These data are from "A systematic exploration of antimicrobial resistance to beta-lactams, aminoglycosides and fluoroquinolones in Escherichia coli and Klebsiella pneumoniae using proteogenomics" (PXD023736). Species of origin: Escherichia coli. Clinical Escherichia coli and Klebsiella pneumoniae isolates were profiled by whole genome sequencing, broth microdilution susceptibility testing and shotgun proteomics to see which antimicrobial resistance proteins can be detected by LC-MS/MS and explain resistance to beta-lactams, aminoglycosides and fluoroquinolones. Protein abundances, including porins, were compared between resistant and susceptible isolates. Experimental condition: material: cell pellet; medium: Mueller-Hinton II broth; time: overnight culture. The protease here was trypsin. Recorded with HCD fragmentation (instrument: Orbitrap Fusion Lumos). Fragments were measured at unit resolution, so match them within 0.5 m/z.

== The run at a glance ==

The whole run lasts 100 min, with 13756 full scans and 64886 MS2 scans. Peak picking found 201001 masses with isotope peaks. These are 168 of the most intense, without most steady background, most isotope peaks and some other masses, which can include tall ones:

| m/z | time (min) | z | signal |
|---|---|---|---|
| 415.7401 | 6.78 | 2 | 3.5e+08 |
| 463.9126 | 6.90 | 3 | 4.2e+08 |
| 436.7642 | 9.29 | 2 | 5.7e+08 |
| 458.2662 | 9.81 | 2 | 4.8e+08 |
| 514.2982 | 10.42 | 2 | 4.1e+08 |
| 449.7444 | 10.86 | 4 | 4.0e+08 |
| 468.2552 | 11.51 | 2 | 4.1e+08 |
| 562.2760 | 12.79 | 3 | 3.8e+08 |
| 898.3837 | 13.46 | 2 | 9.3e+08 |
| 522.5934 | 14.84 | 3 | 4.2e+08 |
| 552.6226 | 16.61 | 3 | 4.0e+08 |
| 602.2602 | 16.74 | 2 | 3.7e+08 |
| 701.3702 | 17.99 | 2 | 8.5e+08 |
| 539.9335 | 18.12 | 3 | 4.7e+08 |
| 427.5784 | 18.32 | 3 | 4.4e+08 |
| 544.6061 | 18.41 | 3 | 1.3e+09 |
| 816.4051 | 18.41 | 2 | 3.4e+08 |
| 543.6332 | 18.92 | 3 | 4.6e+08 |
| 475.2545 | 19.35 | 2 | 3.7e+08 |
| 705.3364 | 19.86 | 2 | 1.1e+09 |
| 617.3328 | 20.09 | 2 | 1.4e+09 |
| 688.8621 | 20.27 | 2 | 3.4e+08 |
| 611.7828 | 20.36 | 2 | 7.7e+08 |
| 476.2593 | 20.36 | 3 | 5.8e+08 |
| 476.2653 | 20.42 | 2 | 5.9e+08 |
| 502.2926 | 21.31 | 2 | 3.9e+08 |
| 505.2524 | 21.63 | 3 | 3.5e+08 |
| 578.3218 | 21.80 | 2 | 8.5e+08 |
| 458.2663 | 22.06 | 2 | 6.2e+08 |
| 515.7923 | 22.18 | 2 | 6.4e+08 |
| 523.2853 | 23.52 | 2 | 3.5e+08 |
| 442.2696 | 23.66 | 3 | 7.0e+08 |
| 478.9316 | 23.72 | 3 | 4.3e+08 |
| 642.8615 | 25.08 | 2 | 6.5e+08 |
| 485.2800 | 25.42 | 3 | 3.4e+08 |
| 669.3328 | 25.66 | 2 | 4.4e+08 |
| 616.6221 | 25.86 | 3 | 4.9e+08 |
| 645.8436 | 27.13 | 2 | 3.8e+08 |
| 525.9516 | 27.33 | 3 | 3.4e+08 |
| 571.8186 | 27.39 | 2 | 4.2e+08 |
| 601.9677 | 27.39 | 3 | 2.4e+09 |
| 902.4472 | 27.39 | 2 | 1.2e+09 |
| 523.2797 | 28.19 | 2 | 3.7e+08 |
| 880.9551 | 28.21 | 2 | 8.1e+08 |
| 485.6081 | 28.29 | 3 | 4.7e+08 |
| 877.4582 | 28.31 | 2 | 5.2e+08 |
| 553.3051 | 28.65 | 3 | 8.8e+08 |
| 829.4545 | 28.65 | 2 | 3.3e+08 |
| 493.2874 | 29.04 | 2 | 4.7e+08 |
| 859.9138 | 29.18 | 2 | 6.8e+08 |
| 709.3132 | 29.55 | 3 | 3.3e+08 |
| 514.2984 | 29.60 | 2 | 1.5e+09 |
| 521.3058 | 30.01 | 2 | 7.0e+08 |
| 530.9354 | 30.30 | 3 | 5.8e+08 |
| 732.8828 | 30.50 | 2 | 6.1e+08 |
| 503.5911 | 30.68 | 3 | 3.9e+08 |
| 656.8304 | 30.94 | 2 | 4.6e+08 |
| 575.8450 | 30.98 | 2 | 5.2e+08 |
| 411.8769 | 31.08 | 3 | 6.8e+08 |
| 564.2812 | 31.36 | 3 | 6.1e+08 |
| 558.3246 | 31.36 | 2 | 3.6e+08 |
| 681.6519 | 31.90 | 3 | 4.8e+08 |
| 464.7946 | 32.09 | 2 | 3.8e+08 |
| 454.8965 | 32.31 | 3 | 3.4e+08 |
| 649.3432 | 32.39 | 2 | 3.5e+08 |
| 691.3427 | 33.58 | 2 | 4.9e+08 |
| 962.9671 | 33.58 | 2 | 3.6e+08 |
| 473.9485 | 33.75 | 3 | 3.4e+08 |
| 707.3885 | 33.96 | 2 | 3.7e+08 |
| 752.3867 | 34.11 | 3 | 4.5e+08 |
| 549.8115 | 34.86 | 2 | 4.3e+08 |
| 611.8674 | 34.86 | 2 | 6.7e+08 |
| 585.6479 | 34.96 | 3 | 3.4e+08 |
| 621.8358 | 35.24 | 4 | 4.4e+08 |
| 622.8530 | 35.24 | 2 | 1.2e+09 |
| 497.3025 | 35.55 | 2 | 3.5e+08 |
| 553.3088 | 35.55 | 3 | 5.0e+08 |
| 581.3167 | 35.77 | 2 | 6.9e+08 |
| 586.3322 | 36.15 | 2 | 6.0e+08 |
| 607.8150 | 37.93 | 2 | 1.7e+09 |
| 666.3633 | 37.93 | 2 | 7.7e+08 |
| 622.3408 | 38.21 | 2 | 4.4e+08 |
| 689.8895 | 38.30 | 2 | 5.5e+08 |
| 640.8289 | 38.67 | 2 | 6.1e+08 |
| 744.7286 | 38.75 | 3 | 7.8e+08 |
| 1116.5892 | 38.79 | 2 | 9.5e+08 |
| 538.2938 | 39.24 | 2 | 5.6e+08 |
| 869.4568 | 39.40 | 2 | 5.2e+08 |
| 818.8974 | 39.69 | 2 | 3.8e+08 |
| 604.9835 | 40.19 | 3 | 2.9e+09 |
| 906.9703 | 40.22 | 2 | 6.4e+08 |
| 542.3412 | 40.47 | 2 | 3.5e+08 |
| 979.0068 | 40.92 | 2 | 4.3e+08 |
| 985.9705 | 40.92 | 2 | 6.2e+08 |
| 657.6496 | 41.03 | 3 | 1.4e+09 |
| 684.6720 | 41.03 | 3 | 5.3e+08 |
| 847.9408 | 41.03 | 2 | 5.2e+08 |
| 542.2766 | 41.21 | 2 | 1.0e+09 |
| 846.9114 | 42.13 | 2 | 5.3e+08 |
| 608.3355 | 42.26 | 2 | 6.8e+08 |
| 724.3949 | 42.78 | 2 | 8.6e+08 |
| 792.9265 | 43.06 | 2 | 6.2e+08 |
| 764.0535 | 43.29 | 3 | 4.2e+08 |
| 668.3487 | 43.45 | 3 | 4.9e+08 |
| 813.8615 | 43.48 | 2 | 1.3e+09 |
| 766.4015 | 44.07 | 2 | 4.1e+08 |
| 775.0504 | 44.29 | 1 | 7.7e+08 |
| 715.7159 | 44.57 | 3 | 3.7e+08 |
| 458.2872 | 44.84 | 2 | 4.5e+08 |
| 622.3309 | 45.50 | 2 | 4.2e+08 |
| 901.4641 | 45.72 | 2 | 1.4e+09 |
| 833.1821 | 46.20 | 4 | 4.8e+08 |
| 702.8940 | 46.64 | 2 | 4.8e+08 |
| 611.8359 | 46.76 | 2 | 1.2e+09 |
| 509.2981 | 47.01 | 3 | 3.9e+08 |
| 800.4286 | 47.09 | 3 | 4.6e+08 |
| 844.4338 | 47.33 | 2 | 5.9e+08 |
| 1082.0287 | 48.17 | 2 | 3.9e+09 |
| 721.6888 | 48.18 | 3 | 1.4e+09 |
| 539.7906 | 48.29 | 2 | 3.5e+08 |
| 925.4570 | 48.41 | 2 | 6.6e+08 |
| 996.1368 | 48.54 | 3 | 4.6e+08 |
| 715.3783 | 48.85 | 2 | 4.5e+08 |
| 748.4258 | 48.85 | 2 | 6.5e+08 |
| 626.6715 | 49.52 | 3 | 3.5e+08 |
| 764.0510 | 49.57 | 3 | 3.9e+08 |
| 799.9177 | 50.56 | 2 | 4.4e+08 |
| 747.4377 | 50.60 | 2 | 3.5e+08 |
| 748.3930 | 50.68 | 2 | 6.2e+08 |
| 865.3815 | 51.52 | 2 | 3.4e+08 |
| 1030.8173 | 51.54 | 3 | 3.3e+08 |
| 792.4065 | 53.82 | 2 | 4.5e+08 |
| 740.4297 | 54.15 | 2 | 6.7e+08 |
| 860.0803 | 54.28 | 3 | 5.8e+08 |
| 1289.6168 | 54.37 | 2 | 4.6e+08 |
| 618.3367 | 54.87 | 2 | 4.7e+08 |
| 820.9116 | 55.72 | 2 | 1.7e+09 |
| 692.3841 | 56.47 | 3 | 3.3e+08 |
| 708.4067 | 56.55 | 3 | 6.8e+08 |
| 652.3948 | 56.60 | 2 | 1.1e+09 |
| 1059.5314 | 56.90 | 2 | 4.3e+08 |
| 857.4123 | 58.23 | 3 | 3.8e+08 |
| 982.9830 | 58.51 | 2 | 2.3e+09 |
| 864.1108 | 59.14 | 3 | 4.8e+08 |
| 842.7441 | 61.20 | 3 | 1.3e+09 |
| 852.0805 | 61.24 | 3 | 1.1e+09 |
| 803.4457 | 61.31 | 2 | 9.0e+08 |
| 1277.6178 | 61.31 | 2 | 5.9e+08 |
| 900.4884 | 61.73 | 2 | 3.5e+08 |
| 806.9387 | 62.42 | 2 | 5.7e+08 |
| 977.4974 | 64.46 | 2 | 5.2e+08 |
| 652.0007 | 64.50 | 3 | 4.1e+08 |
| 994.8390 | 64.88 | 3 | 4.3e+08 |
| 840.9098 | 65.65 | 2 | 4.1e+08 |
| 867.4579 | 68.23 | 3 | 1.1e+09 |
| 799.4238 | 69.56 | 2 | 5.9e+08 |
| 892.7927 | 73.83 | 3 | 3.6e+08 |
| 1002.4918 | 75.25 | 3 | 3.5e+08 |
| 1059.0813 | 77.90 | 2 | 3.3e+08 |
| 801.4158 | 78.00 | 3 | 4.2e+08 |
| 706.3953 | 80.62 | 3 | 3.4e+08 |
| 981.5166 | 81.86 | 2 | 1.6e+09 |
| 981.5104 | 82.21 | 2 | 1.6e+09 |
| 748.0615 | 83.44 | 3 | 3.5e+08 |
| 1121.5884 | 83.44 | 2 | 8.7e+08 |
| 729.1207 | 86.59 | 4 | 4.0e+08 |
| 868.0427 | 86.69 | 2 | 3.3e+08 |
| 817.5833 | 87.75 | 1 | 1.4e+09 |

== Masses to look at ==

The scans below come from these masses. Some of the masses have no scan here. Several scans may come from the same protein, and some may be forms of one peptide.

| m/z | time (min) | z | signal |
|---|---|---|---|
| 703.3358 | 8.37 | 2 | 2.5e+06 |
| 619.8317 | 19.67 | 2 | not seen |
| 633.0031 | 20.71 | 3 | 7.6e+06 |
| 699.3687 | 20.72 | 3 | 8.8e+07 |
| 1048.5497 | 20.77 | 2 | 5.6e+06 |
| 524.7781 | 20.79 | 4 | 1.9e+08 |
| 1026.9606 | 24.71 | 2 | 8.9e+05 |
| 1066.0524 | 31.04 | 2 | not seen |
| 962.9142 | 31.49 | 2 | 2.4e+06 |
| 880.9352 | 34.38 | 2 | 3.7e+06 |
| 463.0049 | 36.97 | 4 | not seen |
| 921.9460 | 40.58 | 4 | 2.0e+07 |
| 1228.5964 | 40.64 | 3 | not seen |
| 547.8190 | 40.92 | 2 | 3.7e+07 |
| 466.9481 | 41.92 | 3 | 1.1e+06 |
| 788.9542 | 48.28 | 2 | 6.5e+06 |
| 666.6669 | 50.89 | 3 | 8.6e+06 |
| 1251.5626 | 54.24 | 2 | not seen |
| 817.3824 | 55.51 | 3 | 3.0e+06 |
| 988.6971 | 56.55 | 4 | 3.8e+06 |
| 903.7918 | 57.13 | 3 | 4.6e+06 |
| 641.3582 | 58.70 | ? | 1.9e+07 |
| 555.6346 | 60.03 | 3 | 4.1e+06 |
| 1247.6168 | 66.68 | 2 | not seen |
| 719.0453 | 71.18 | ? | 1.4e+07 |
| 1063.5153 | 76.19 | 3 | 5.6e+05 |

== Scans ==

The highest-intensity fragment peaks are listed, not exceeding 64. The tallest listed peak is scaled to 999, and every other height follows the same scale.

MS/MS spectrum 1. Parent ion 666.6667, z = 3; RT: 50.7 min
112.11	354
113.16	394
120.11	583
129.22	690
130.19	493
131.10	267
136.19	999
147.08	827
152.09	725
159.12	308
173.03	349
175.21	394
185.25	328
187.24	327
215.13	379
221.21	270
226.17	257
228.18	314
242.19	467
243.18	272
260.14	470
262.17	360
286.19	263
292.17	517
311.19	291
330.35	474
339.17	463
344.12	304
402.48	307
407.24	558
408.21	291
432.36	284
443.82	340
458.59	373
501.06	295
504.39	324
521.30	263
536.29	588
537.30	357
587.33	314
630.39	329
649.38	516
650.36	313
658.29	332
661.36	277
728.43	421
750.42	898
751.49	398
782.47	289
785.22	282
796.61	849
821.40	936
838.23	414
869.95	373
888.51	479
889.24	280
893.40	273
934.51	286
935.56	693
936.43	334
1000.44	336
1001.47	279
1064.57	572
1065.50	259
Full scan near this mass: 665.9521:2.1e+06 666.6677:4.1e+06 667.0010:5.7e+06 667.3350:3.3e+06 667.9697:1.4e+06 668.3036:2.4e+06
Sequence: ASTM[Oxidation]GDREAELATLEFLK
Posterior probability: 0.99
Source protein: Oligoribonuclease (orn, Q8XDP0)
Matched peaks: 120.11 -> F immonium, 147.08 -> y1, 159.12 -> b2, 242.19 -> y2-H2O, 260.14 -> y2 or b3, 407.24 -> y3, 536.29 -> y4, 649.38 -> y5, 750.42 -> y6, 751.49 -> y6 13C, 796.61 -> y14++ or b15++, 821.40 -> y7, 869.95 -> y15++ or b16++, 934.51 -> y8

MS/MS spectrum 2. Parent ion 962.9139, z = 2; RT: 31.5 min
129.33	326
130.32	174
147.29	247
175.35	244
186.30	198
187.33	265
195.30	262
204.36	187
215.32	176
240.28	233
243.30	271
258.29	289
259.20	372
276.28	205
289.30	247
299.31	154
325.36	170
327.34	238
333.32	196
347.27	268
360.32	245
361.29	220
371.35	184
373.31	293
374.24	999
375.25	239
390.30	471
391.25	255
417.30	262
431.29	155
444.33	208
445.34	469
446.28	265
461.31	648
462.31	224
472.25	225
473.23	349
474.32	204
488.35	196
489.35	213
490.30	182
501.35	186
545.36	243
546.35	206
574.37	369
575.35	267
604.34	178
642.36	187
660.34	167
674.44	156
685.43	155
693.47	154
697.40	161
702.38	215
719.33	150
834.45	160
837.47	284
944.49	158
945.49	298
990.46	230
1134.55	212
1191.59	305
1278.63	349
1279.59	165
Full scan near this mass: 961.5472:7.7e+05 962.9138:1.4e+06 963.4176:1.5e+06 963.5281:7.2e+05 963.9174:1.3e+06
Sequence: QM[Oxidation]DVC[Carbamidomethyl]ADVC[Carbamidomethyl]QQIAGGEK
Posterior probability: 0.98
Source protein: Phospho-2-dehydro-3-deoxyheptonate aldolase, Phe-sensitive (aroG, P0AB92)
Matched peaks: 129.33 -> y1-H2O, 147.29 -> y1, 258.29 -> y2-H2O or b2-H2O, 259.20 -> b2-NH3, 276.28 -> y2 or b2, 333.32 -> y3, 373.31 -> y4-NH3 or b3-H2O, 374.24 -> b3-NH3, 375.25 -> b3-NH3 13C, 390.30 -> y4, 391.25 -> b3, 444.33 -> y5-NH3, 461.31 -> y5, 472.25 -> b4-H2O, 473.23 -> b4-NH3, 490.30 -> b4, 545.36 -> y10++, 574.37 -> y6, 685.43 -> y7-NH3, 702.38 -> y7, 990.46 -> y9

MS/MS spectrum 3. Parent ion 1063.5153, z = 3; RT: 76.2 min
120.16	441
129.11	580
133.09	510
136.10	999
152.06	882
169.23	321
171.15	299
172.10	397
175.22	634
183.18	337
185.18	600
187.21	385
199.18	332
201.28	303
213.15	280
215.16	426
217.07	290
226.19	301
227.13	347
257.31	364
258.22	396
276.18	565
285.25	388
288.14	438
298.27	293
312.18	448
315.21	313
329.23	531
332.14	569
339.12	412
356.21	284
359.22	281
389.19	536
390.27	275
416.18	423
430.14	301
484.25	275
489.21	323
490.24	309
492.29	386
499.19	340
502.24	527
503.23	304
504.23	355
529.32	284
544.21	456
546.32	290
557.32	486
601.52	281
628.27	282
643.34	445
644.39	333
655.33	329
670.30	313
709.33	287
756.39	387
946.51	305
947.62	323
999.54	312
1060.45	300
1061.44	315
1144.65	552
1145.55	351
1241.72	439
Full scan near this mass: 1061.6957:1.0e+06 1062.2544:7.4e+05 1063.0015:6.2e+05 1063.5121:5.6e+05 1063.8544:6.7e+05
Sequence: GNC[Carbamidomethyl]DSEVDQM[Oxidation]LLHFPITAPW[Trp->Kynurenin]QQVLLEK
Posterior probability: 0.35
Other possibilities: another sequence or form (confidence 0.65)
Source protein: Phosphodiesterase YfcE (yfcE, P67097), if the peptide is right
Matched peaks: 120.16 -> F immonium, 129.11 -> y1-H2O, 172.10 -> b2, 276.18 -> y2, 332.14 -> b3, 389.19 -> y3, 484.25 -> y4-H2O, 502.24 -> y4, 601.52 -> y5, 1144.65 -> y9, 1145.55 -> y9 13C

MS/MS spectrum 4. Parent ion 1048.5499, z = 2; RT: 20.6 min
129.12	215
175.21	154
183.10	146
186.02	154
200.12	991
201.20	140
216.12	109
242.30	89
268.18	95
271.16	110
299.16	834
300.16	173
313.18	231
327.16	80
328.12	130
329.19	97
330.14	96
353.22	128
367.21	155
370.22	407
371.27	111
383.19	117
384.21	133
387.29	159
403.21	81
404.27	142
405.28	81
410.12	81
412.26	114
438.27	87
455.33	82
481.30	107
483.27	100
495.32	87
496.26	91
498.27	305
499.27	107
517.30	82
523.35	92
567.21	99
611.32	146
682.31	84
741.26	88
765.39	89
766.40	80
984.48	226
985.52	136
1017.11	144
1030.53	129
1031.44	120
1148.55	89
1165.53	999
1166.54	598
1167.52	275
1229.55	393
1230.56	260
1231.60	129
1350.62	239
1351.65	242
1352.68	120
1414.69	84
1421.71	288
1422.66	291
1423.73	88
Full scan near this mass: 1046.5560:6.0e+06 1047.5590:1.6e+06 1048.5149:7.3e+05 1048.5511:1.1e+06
Sequence: AQVAQIAGKPSSEVSM[Oxidation]IHAR
Posterior probability: 0.99
Source protein: Osmotically-inducible putative lipoprotein OsmE (osmE, P0ADB2)
Matched peaks: 175.21 -> y1, 183.10 -> b2-NH3, 200.12 -> b2, 271.16 -> a3, 299.16 -> b3, 353.22 -> b4-NH3, 370.22 -> b4, 371.27 -> b4 13C, 383.19 -> y3, 481.30 -> b5-NH3, 496.26 -> y4, 498.27 -> b5, 499.27 -> b5 13C, 611.32 -> b6, 682.31 -> b7, 1229.55 -> y11, 1230.56 -> y11 13C, 1414.69 -> y13

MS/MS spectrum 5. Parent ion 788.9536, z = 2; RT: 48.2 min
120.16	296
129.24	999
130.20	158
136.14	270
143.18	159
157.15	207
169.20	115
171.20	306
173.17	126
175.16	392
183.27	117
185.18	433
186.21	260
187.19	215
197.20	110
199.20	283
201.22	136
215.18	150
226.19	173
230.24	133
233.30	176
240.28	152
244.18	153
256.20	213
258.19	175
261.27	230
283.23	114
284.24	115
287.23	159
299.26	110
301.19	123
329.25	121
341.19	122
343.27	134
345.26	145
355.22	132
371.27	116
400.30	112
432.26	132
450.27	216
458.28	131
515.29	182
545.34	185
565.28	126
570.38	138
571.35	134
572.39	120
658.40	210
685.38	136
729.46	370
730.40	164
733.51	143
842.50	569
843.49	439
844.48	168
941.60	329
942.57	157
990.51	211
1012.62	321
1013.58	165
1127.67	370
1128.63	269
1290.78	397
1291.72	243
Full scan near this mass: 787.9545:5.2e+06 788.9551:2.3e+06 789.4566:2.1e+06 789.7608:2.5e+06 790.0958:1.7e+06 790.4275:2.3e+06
Sequence: TGKYDAVIALGTVIR
Posterior probability: 0.99
Source protein: 6,7-dimethyl-8-ribityllumazine synthase (ribH, P61717)
Matched peaks: 136.14 -> Y immonium, 157.15 -> y1-H2O, 175.16 -> y1, 287.23 -> b3, 432.26 -> b4-H2O, 450.27 -> b4, 545.34 -> y5, 565.28 -> b5, 658.40 -> y6, 729.46 -> y7, 730.40 -> y7 13C, 842.50 -> y8, 941.60 -> y9, 942.57 -> y9 13C, 1012.62 -> y10, 1013.58 -> y10 13C, 1127.67 -> y11, 1128.63 -> y11 13C, 1290.78 -> y12, 1291.72 -> y12 13C

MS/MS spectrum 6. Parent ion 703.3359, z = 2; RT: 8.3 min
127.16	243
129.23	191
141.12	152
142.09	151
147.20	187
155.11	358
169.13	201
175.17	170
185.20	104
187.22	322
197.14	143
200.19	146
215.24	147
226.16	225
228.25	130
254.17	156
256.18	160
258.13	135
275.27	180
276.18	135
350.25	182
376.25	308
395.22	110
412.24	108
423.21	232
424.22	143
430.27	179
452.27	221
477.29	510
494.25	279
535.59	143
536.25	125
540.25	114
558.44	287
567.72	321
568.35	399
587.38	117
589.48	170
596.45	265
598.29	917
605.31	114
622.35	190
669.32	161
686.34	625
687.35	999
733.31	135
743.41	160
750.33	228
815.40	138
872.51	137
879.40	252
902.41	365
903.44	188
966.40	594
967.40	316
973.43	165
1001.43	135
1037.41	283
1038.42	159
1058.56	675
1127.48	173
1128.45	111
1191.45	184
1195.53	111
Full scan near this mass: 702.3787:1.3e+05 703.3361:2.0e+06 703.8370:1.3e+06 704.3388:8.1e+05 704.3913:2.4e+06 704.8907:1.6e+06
Sequence: LTGPASEQQAM[Oxidation]EK
Posterior probability: 0.99
Source protein: NMN amidohydrolase-like protein YfaY (yfaY, P77808)
Matched peaks: 147.20 -> y1, 187.22 -> a2, 197.14 -> b2-H2O, 215.24 -> b2, 254.17 -> b3-H2O, 258.13 -> y2-H2O, 276.18 -> y2, 412.24 -> a5, 423.21 -> y3, 494.25 -> y4, 567.72 -> y10++, 596.45 -> y11++, 605.31 -> y5-NH3, 622.35 -> y5, 733.31 -> y6-NH3, 750.33 -> y6, 879.40 -> y7, 966.40 -> y8, 967.40 -> y8 13C, 1037.41 -> y9, 1038.42 -> y9 13C, 1191.45 -> y11

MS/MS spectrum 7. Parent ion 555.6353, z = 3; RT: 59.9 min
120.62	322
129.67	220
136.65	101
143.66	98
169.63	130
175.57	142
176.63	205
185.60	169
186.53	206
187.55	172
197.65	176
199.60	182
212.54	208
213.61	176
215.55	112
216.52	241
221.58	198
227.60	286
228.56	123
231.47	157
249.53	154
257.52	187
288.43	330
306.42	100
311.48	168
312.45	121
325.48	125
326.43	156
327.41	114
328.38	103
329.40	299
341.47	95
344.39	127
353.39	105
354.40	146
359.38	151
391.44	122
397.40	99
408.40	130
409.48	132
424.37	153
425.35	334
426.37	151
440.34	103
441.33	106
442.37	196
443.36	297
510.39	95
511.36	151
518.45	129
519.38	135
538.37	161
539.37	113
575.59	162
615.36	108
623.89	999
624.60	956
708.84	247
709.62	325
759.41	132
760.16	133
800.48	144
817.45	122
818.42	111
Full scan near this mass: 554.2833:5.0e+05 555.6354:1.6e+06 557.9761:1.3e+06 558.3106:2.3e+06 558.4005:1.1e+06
Sequence: FTGIPNFAPELFRR
Posterior probability: 0.99
Source protein: Peptide chain release factor 3 (prfC, P0A7I6)
Matched peaks: 518.45 -> y8++, 575.59 -> y9++, 623.89 -> y10++, 708.84 -> y12++, 759.41 -> y13++ or b7-H2O, 817.45 -> y6

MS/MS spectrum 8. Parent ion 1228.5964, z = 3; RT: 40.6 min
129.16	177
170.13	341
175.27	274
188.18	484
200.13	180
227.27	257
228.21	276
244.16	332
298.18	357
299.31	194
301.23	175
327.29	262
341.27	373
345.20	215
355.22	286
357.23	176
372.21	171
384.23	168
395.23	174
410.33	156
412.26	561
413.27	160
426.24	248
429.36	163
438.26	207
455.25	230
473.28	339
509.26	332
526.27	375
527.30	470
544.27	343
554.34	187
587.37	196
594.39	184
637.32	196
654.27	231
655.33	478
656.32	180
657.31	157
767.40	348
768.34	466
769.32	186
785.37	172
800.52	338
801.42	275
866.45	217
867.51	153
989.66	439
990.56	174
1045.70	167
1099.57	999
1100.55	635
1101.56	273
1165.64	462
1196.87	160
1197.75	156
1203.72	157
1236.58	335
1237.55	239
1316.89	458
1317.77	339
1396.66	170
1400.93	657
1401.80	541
Sequence: QATGADQLVPAPEAGATQPAEFHC[Carbamidomethyl]HPSNTINALNR
Posterior probability: 0.99
Source protein: Low-affinity inorganic phosphate transporter PitA (pitA, P0AFJ9)
Matched peaks: 175.27 -> y1, 200.13 -> b2, 301.23 -> b3, 384.23 -> y3-H2O, 429.36 -> b5, 455.25 -> y4-H2O, 473.28 -> y4, 526.27 -> b6-H2O, 544.27 -> b6, 587.37 -> y5, 654.27 -> b7-H2O or y17-H2O+++, 767.40 -> b8-H2O or y13++, 768.34 -> b8-NH3, 769.32 -> b8-NH3 13C, 785.37 -> b8, 866.45 -> b9-H2O, 867.51 -> b9-H2O 13C, 989.66 -> y17++, 1099.57 -> y10, 1100.55 -> y10 13C, 1203.72 -> y22++, 1236.58 -> y11, 1237.55 -> y11 13C, 1316.89 -> y24++, 1396.66 -> y12, 1400.93 -> y26++

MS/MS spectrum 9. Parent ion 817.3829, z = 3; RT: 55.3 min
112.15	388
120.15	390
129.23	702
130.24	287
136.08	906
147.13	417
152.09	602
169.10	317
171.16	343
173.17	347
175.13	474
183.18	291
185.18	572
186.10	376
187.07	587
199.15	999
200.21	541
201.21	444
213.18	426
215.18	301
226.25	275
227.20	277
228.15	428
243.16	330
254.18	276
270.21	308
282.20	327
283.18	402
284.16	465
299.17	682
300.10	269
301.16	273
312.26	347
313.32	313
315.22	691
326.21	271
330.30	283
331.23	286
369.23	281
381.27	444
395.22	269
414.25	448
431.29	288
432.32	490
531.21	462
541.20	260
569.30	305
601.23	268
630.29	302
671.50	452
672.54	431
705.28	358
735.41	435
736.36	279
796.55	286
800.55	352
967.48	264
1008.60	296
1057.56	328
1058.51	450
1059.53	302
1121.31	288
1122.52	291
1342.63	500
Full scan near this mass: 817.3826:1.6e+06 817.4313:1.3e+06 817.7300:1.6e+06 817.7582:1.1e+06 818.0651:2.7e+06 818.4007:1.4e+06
Sequence: unknown

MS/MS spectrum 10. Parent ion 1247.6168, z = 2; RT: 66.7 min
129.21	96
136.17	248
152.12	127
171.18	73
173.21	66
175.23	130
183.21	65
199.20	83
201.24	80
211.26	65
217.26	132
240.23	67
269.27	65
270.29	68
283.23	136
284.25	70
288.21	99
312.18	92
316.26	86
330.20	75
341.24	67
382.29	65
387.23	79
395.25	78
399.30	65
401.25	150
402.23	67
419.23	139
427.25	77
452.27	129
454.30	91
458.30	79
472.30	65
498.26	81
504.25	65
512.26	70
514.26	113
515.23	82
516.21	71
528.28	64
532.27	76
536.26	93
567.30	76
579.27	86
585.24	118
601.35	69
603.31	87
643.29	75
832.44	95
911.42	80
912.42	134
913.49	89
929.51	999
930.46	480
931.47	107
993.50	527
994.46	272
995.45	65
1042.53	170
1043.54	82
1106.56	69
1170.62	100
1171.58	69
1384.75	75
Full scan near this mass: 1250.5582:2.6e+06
Sequence: SESDLAQSLDTLQLPPGVTM[Oxidation]GYR
Posterior probability: 0.90
Source protein: NMN amidohydrolase-like protein YfaY (yfaY, P77808)
Matched peaks: 136.17 -> Y immonium, 175.23 -> y1, 199.20 -> b2-H2O, 217.26 -> b2, 395.25 -> y3, 401.25 -> b4-H2O, 419.23 -> b4, 504.25 -> a5, 514.26 -> b5-H2O, 532.27 -> b5, 585.24 -> b6-H2O, 603.31 -> b6, 643.29 -> y5, 931.47 -> b9, 993.50 -> y9, 994.46 -> y9 13C, 1106.56 -> y10

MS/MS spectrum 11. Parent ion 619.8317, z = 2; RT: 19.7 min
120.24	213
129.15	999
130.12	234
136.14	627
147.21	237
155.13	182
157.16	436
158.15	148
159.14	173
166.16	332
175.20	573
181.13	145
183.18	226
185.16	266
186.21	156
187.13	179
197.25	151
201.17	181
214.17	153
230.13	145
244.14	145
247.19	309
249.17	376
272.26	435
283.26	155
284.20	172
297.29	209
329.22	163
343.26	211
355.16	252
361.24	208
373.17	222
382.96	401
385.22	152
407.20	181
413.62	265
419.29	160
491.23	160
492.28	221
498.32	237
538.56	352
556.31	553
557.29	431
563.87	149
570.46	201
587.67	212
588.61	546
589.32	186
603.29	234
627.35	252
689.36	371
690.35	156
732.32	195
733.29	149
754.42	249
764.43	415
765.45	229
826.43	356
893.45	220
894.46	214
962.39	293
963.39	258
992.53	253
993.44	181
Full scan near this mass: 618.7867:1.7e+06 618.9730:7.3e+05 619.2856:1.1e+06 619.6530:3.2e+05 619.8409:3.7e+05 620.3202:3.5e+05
Sequence: VM[Oxidation]VEHEILPR
Posterior probability: 0.99
Source protein: NMN amidohydrolase-like protein YfaY (yfaY, P77808)
Matched peaks: 157.16 -> y1-H2O, 175.20 -> y1, 247.19 -> b2, 272.26 -> y2, 382.96 -> y6++, 385.22 -> y3, 498.32 -> y4, 570.46 -> y9++, 627.35 -> y5, 764.43 -> y6, 765.45 -> y6 13C, 893.45 -> y7, 992.53 -> y8, 993.44 -> y8 13C

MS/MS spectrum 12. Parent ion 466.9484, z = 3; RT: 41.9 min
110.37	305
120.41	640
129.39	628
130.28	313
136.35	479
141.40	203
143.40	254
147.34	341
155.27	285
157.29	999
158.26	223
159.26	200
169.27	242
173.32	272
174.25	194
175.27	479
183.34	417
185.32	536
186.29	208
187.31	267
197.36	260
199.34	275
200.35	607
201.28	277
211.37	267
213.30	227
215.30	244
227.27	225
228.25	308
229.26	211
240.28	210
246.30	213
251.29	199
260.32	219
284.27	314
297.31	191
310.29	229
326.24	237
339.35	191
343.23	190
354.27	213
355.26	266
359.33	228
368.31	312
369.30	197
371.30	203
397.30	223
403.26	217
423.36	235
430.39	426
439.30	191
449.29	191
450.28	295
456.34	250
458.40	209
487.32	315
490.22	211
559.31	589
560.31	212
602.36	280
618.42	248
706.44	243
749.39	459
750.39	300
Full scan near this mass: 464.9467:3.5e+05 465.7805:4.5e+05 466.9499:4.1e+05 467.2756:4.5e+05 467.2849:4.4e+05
Sequence: KTLLPSSIEALAR
Posterior probability: 0.99
Source protein: Pyridoxal phosphate phosphatase YbhA (ybhA, P21829)
Matched peaks: 175.27 -> y1, 228.25 -> y2-H2O, 246.30 -> y2, 326.24 -> b3-NH3, 343.23 -> b3, 359.33 -> y3, 430.39 -> y4, 456.34 -> b4, 559.31 -> y5, 560.31 -> y5 13C

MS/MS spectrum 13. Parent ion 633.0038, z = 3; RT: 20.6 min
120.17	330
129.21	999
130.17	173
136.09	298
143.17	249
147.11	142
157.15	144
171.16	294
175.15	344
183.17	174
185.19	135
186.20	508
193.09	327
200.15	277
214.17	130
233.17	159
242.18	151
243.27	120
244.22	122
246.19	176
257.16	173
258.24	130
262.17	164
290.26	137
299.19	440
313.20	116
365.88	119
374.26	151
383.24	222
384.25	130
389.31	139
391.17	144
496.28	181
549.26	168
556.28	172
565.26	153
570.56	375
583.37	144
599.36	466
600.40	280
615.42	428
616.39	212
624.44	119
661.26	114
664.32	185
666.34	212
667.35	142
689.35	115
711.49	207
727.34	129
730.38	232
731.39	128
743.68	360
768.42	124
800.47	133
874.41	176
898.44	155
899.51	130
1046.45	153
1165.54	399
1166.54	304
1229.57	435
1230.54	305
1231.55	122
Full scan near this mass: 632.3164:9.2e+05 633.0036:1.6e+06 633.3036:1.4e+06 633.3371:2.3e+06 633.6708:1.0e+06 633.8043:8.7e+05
Relative to scan 4, the neutral mass is about 199.10 Da lighter. The peaks in common include that scan's y1, y3, y4 and y11. Shifted by that mass: that scan's b4 to 171.16 (b2 here), b5 to 299.19 (b3 here).
Sequence: VAQIAGKPSSEVSM[Oxidation]IHAR
Posterior probability: 0.99
Source protein: Osmotically-inducible putative lipoprotein OsmE (osmE, P0ADB2)
Matched peaks: 143.17 -> a2, 157.15 -> y1-H2O, 171.16 -> b2, 175.15 -> y1, 246.19 -> y2, 299.19 -> b3, 365.88 -> y6++, 383.24 -> y3, 496.28 -> y4, 615.42 -> y11++, 730.38 -> y6, 731.39 -> y6 13C, 743.68 -> y14++, 1229.57 -> y11, 1230.54 -> y11 13C

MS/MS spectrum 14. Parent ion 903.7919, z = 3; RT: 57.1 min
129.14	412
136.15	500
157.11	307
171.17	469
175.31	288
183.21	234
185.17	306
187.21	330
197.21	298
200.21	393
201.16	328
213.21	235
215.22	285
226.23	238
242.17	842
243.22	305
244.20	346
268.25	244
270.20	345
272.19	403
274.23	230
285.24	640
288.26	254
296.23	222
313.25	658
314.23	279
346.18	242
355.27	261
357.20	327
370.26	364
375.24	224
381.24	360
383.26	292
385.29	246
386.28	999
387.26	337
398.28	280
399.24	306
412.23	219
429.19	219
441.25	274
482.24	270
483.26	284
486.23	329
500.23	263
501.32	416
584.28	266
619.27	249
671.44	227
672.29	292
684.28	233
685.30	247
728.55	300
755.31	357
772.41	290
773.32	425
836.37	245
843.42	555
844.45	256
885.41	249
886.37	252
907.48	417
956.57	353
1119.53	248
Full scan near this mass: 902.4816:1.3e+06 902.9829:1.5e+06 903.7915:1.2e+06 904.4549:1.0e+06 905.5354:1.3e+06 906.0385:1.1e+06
Sequence: KNESQLALDGGDNLAYIATSM[Oxidation]VNLR
Posterior probability: 0.90
Source protein: Peptide chain release factor 3 (prfC, P0A7I6)
Matched peaks: 136.15 -> Y immonium, 157.11 -> y1-H2O, 175.31 -> y1, 215.22 -> a2, 270.20 -> y2-H2O, 288.26 -> y2, 385.29 -> y3-NH3, 386.28 -> b7++, 441.25 -> b4-H2O, 483.26 -> y4-H2O, 500.23 -> b9++, 501.32 -> y4, 672.29 -> b13++ or a6, 684.28 -> y12++, 728.55 -> b14++, 836.37 -> y7, 907.48 -> y8

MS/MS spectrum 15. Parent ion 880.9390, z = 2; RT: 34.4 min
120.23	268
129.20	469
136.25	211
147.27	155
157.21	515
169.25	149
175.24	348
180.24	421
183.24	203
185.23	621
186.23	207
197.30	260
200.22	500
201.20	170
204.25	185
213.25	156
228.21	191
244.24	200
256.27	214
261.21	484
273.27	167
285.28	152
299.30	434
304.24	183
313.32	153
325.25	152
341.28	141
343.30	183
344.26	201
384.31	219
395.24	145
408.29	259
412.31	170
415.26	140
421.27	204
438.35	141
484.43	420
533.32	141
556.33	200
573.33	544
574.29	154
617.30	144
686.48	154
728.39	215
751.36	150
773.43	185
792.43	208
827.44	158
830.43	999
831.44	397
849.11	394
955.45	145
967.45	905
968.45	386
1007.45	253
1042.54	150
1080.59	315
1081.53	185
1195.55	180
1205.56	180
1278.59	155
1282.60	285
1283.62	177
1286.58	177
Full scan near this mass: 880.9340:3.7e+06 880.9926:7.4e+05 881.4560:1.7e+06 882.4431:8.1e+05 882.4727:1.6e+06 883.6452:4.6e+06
Sequence: LM[Oxidation]FASDIHGSLPATER
Posterior probability: 0.99
Source protein: Phosphodiesterase YfcE (yfcE, P67097)
Matched peaks: 120.23 -> F immonium, 157.21 -> y1-H2O, 175.24 -> y1, 261.21 -> b2, 304.24 -> y2, 408.29 -> b3, 484.43 -> y9++, 556.33 -> y5-NH3, 573.33 -> y5, 574.29 -> y5 13C, 686.48 -> y6, 773.43 -> y7, 830.43 -> y8, 831.44 -> y8 13C, 967.45 -> y9, 968.45 -> y9 13C, 1080.59 -> y10, 1081.53 -> y10 13C, 1195.55 -> y11, 1282.60 -> y12, 1283.62 -> y12 13C

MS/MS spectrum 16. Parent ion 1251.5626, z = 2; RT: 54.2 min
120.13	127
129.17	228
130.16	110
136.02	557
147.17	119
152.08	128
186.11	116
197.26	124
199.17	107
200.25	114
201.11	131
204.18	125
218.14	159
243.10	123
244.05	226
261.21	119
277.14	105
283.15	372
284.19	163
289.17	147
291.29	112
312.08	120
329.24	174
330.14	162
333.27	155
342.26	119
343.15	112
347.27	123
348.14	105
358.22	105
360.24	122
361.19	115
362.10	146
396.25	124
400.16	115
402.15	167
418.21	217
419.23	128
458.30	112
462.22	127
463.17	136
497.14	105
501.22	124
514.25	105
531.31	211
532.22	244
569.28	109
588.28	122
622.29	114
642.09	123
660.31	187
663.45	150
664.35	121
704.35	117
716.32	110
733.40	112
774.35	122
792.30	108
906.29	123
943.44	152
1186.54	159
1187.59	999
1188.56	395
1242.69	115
Sequence: FANEC[Carbamidomethyl]QIEM[Oxidation]LGSAEM[Oxidation]VELAEAK
Posterior probability: 0.90
Source protein: Glutamate racemase (murI, P63633)
Matched peaks: 129.17 -> y1-H2O, 147.17 -> y1, 201.11 -> b2-H2O or y2-NH3, 218.14 -> y2, 333.27 -> b3, 347.27 -> y3, 400.16 -> y4-H2O, 418.21 -> y4, 462.22 -> b4, 514.25 -> y5-NH3, 531.31 -> y5, 622.29 -> b5, 660.31 -> y6, 1242.69 -> prec-H2O++

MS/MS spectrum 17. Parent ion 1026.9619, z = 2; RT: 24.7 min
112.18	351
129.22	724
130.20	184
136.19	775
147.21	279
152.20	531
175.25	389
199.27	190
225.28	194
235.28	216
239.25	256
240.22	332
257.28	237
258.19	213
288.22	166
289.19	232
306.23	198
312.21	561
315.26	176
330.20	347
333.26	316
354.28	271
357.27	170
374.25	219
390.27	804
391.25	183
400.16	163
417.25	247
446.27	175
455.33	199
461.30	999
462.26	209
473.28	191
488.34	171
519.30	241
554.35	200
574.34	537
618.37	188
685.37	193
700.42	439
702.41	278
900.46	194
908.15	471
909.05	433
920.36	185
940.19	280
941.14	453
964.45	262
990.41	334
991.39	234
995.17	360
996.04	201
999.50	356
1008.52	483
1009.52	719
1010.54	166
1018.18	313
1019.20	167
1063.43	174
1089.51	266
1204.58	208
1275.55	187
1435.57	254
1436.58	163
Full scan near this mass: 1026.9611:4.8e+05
Compared with scan 2, this peptide measures about 128.10 Da heavier. Shared peaks include scan 2's y1, y3, y4, y5, y6, y7 and y9. Moved by the same mass: that scan's b3 to 519.30 (b4 here), b4 to 618.37 (b5 here).
Sequence: KQM[Oxidation]DVC[Carbamidomethyl]ADVC[Carbamidomethyl]QQIAGGEK
Posterior probability: 0.99
Source protein: Phospho-2-dehydro-3-deoxyheptonate aldolase, Phe-sensitive (aroG, P0AB92)
Matched peaks: 129.22 -> y1-H2O, 147.21 -> y1, 239.25 -> b2-H2O, 240.22 -> b2-NH3, 257.28 -> b2, 315.26 -> y3-H2O, 333.26 -> y3, 390.27 -> y4, 391.25 -> y4 13C, 461.30 -> y5, 462.26 -> y5 13C, 519.30 -> b4, 574.34 -> y6, 618.37 -> b5, 685.37 -> y7-NH3, 702.41 -> y7, 964.45 -> b8, 990.41 -> y9, 991.39 -> y9 13C, 1018.18 -> prec-H2O++, 1063.43 -> b9, 1089.51 -> y10, 1204.58 -> y11, 1275.55 -> y12, 1435.57 -> y13, 1436.58 -> y13 13C

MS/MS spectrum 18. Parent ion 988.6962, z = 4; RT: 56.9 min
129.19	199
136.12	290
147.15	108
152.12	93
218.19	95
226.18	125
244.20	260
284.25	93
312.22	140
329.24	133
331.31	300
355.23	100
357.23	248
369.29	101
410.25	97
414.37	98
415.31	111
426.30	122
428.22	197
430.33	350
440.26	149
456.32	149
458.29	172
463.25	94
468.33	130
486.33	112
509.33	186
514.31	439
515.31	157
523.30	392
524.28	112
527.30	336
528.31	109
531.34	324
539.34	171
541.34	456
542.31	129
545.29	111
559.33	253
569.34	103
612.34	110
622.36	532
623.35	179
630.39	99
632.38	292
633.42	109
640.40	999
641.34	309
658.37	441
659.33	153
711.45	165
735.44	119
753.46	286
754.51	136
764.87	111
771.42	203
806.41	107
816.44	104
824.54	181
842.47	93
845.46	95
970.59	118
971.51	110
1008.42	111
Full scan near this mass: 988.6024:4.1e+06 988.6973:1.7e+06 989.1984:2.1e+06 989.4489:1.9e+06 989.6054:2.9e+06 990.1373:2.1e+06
Sequence: DGKAETYFVALDDTGHVINSGYQTC[Carbamidomethyl]AEYDTDPQAAK as its M+1 isotope
Posterior probability: 0.45
Other possibilities: DGKAETYFVALDDTGHVIN[Deamidated]SGYQTC[Carbamidomethyl]AEYDTDPQAAK (confidence 0.10); DGKAETYFVALDDTGHVINSGYQ[Deamidated]TC[Carbamidomethyl]AEYDTDPQAAK (confidence 0.05); another sequence or form (confidence 0.40)
Source protein: Osmotically-inducible putative lipoprotein OsmE (osmE, P0ADB2), if the peptide is right
Matched peaks (first sequence): 129.19 -> y1-H2O, 136.12 -> Y immonium, 147.15 -> y1, 218.19 -> y2, 355.23 -> b4-NH3, 514.31 -> y5, 515.31 -> y5 13C, 569.34 -> y10++, 612.34 -> y6-NH3, 735.44 -> y13++, 845.46 -> y8, 1008.42 -> y9

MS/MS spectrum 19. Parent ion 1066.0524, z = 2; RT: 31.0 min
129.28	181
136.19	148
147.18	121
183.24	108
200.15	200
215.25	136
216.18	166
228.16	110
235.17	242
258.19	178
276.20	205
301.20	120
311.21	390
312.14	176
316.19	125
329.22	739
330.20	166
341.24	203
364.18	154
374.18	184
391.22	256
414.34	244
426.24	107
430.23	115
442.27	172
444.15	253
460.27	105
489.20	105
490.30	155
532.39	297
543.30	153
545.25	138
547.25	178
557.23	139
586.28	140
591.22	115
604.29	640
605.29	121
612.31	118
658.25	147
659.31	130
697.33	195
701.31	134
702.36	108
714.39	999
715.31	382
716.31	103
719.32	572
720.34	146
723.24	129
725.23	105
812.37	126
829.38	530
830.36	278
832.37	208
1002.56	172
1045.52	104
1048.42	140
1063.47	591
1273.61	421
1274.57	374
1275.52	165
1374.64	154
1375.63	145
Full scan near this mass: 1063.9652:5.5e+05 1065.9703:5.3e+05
Sequence: ITNITDVTPIPHN[Deamidated]GC[Carbamidomethyl]RPPK
Posterior probability: 0.90
Source protein: Small ribosomal subunit protein uS11 (rpsK, P0A7S1)
Matched peaks: 147.18 -> y1, 215.25 -> b2, 301.20 -> a3, 311.21 -> b3-H2O, 329.22 -> b3, 341.24 -> y3, 414.34 -> a4, 442.27 -> b4, 532.39 -> y9++, 543.30 -> b5, 658.25 -> b6, 697.33 -> y6-NH3, 714.39 -> y6, 715.31 -> y6 13C, 812.37 -> y7-NH3, 829.38 -> y7, 830.36 -> y7 13C, 1045.52 -> y9-H2O, 1063.47 -> y9, 1273.61 -> y11, 1274.57 -> y11 13C, 1374.64 -> y12, 1375.63 -> y12 13C

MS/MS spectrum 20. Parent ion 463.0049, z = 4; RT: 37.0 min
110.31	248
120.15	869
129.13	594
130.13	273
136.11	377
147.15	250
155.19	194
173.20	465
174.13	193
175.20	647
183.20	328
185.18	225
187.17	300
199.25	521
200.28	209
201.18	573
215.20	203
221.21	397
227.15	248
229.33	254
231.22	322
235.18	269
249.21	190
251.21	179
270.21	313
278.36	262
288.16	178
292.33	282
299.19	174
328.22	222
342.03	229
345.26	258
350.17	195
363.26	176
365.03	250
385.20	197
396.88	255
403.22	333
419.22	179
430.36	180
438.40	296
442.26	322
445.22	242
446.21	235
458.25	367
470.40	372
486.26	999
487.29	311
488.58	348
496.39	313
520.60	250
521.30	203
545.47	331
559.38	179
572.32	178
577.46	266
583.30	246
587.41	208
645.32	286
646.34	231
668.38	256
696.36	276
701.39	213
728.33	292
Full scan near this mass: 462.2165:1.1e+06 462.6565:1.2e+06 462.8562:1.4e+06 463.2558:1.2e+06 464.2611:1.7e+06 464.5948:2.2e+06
Sequence: LRDTPILTFM[Oxidation]NKLDR
Posterior probability: 0.99
Source protein: Peptide chain release factor 3 (prfC, P0A7I6)
Matched peaks: 120.15 -> F immonium, 175.20 -> y1, 270.21 -> b2, 292.33 -> b5++, 385.20 -> b3 or y3-H2O, 403.22 -> y3, 470.40 -> y7++, 486.26 -> b4, 487.29 -> b4 13C, 577.46 -> y9++, 583.30 -> b5, 645.32 -> y5, 668.38 -> a6, 696.36 -> b6

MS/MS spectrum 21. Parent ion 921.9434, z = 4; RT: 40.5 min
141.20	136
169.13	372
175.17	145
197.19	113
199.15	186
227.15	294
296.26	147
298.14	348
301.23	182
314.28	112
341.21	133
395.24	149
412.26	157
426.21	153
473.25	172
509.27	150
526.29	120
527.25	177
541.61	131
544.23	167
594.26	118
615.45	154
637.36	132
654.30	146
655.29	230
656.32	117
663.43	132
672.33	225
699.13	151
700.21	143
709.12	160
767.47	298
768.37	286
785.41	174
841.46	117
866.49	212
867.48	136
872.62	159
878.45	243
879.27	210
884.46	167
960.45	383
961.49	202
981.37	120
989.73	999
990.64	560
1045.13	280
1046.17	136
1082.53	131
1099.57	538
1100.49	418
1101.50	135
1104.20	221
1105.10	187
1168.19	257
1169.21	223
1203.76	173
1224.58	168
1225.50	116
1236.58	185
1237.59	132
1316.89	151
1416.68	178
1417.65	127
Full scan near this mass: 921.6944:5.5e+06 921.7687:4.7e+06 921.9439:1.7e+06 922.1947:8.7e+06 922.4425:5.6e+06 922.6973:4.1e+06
Sequence: QATGADQLVPAPEAGATQPAEFHC[Carbamidomethyl]HPSNTINALNR as its M+1 isotope
Posterior probability: 0.45
Other possibilities: QATGADQLVPAPEAGATQPAEFHC[Carbamidomethyl]HPSN[Deamidated]TINALNR (confidence 0.20); QATGADQLVPAPEAGATQPAEFHC[Carbamidomethyl]HPSNTIN[Deamidated]ALNR (confidence 0.05); QATGADQLVPAPEAGATQ[Deamidated]PAEFHC[Carbamidomethyl]HPSNTINALNR (confidence 0.05); another sequence or form (confidence 0.25)
Source protein: Low-affinity inorganic phosphate transporter PitA (pitA, P0AFJ9), if the peptide is right
Matched peaks (first sequence): 175.17 -> y1, 301.23 -> b3, 341.21 -> b4-NH3, 412.26 -> b5-NH3, 473.25 -> y4, 526.29 -> b6-H2O, 544.23 -> b6, 654.30 -> b7-H2O or y17-H2O+++, 655.29 -> b7-NH3, 656.32 -> b7-NH3 13C, 672.33 -> b7, 699.13 -> y12++, 767.47 -> b8-H2O or y13++, 785.41 -> b8, 866.49 -> b9-H2O, 867.48 -> b9-H2O 13C, 884.46 -> b9, 981.37 -> b10, 989.73 -> y17++, 1082.53 -> y10-NH3, 1099.57 -> y10, 1100.49 -> y10 13C, 1104.20 -> y19++, 1168.19 -> y21++, 1203.76 -> y22++, 1224.58 -> b24++, 1236.58 -> y11, 1237.59 -> y11 13C, 1316.89 -> y24++

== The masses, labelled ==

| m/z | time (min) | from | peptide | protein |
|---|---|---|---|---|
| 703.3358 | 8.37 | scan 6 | LTGPASEQQAM[Oxidation]EK | yfaY |
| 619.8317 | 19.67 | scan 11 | VM[Oxidation]VEHEILPR | yfaY |
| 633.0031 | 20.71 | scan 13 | VAQIAGKPSSEVSM[Oxidation]IHAR | osmE |
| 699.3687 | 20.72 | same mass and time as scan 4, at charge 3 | AQVAQIAGKPSSEVSM[Oxidation]IHAR | osmE |
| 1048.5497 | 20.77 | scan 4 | AQVAQIAGKPSSEVSM[Oxidation]IHAR | osmE |
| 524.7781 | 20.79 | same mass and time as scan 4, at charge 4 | AQVAQIAGKPSSEVSM[Oxidation]IHAR | osmE |
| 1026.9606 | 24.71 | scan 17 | KQM[Oxidation]DVC[Carbamidomethyl]ADVC[Carbamidomethyl]QQIAGGEK | aroG |
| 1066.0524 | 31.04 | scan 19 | ITNITDVTPIPHN[Deamidated]GC[Carbamidomethyl]RPPK | rpsK |
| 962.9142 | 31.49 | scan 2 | QM[Oxidation]DVC[Carbamidomethyl]ADVC[Carbamidomethyl]QQIAGGEK | aroG |
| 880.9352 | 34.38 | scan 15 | LM[Oxidation]FASDIHGSLPATER | yfcE |
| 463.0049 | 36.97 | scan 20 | LRDTPILTFM[Oxidation]NKLDR | prfC |
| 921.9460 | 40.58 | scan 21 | QATGADQLVPAPEAGATQPAEFHC[Carbamidomethyl]HPSNTINALNR as its M+1 isotope (only a guess) | pitA, if the peptide is right |
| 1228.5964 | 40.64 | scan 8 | QATGADQLVPAPEAGATQPAEFHC[Carbamidomethyl]HPSNTINALNR | pitA |
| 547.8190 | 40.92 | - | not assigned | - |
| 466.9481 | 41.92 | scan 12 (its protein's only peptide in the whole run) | KTLLPSSIEALAR | ybhA (rests on one peptide) |
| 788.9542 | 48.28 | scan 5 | TGKYDAVIALGTVIR | ribH |
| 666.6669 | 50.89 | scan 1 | ASTM[Oxidation]GDREAELATLEFLK | orn |
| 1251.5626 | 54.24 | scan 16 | FANEC[Carbamidomethyl]QIEM[Oxidation]LGSAEM[Oxidation]VELAEAK | murI |
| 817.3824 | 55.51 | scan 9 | not assigned | - |
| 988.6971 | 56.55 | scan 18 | DGKAETYFVALDDTGHVINSGYQTC[Carbamidomethyl]AEYDTDPQAAK as its M+1 isotope (only a guess) | osmE, if the peptide is right |
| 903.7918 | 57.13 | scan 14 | KNESQLALDGGDNLAYIATSM[Oxidation]VNLR | prfC |
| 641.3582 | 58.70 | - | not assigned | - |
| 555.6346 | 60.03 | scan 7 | FTGIPNFAPELFRR | prfC |
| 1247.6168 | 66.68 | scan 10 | SESDLAQSLDTLQLPPGVTM[Oxidation]GYR | yfaY |
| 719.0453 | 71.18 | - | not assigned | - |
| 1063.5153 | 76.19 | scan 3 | GNC[Carbamidomethyl]DSEVDQM[Oxidation]LLHFPITAPW[Trp->Kynurenin]QQVLLEK (only a guess) | yfcE, if the peptide is right |

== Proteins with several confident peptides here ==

- Scans 2 and 17: 2 peptides of Phospho-2-dehydro-3-deoxyheptonate aldolase, Phe-sensitive (aroG, P0AB92). These scans cover residues 277-294 of its 350 residues.
- Scans 4 and 13: 2 peptides of Osmotically-inducible putative lipoprotein OsmE (osmE, P0ADB2). These scans cover residues 46-65 of its 112 residues. Scan 18 may belong here too.
- Scans 6, 10 and 11: 3 peptides of NMN amidohydrolase-like protein YfaY (yfaY, P77808). These scans cover residues 159-168, 190-212 and 222-234 of its 400 residues.
- Scans 7, 14 and 20: 3 peptides of Peptide chain release factor 3 (prfC, P0A7I6). These scans cover residues 132-146, 387-400 and 488-512 of its 529 residues.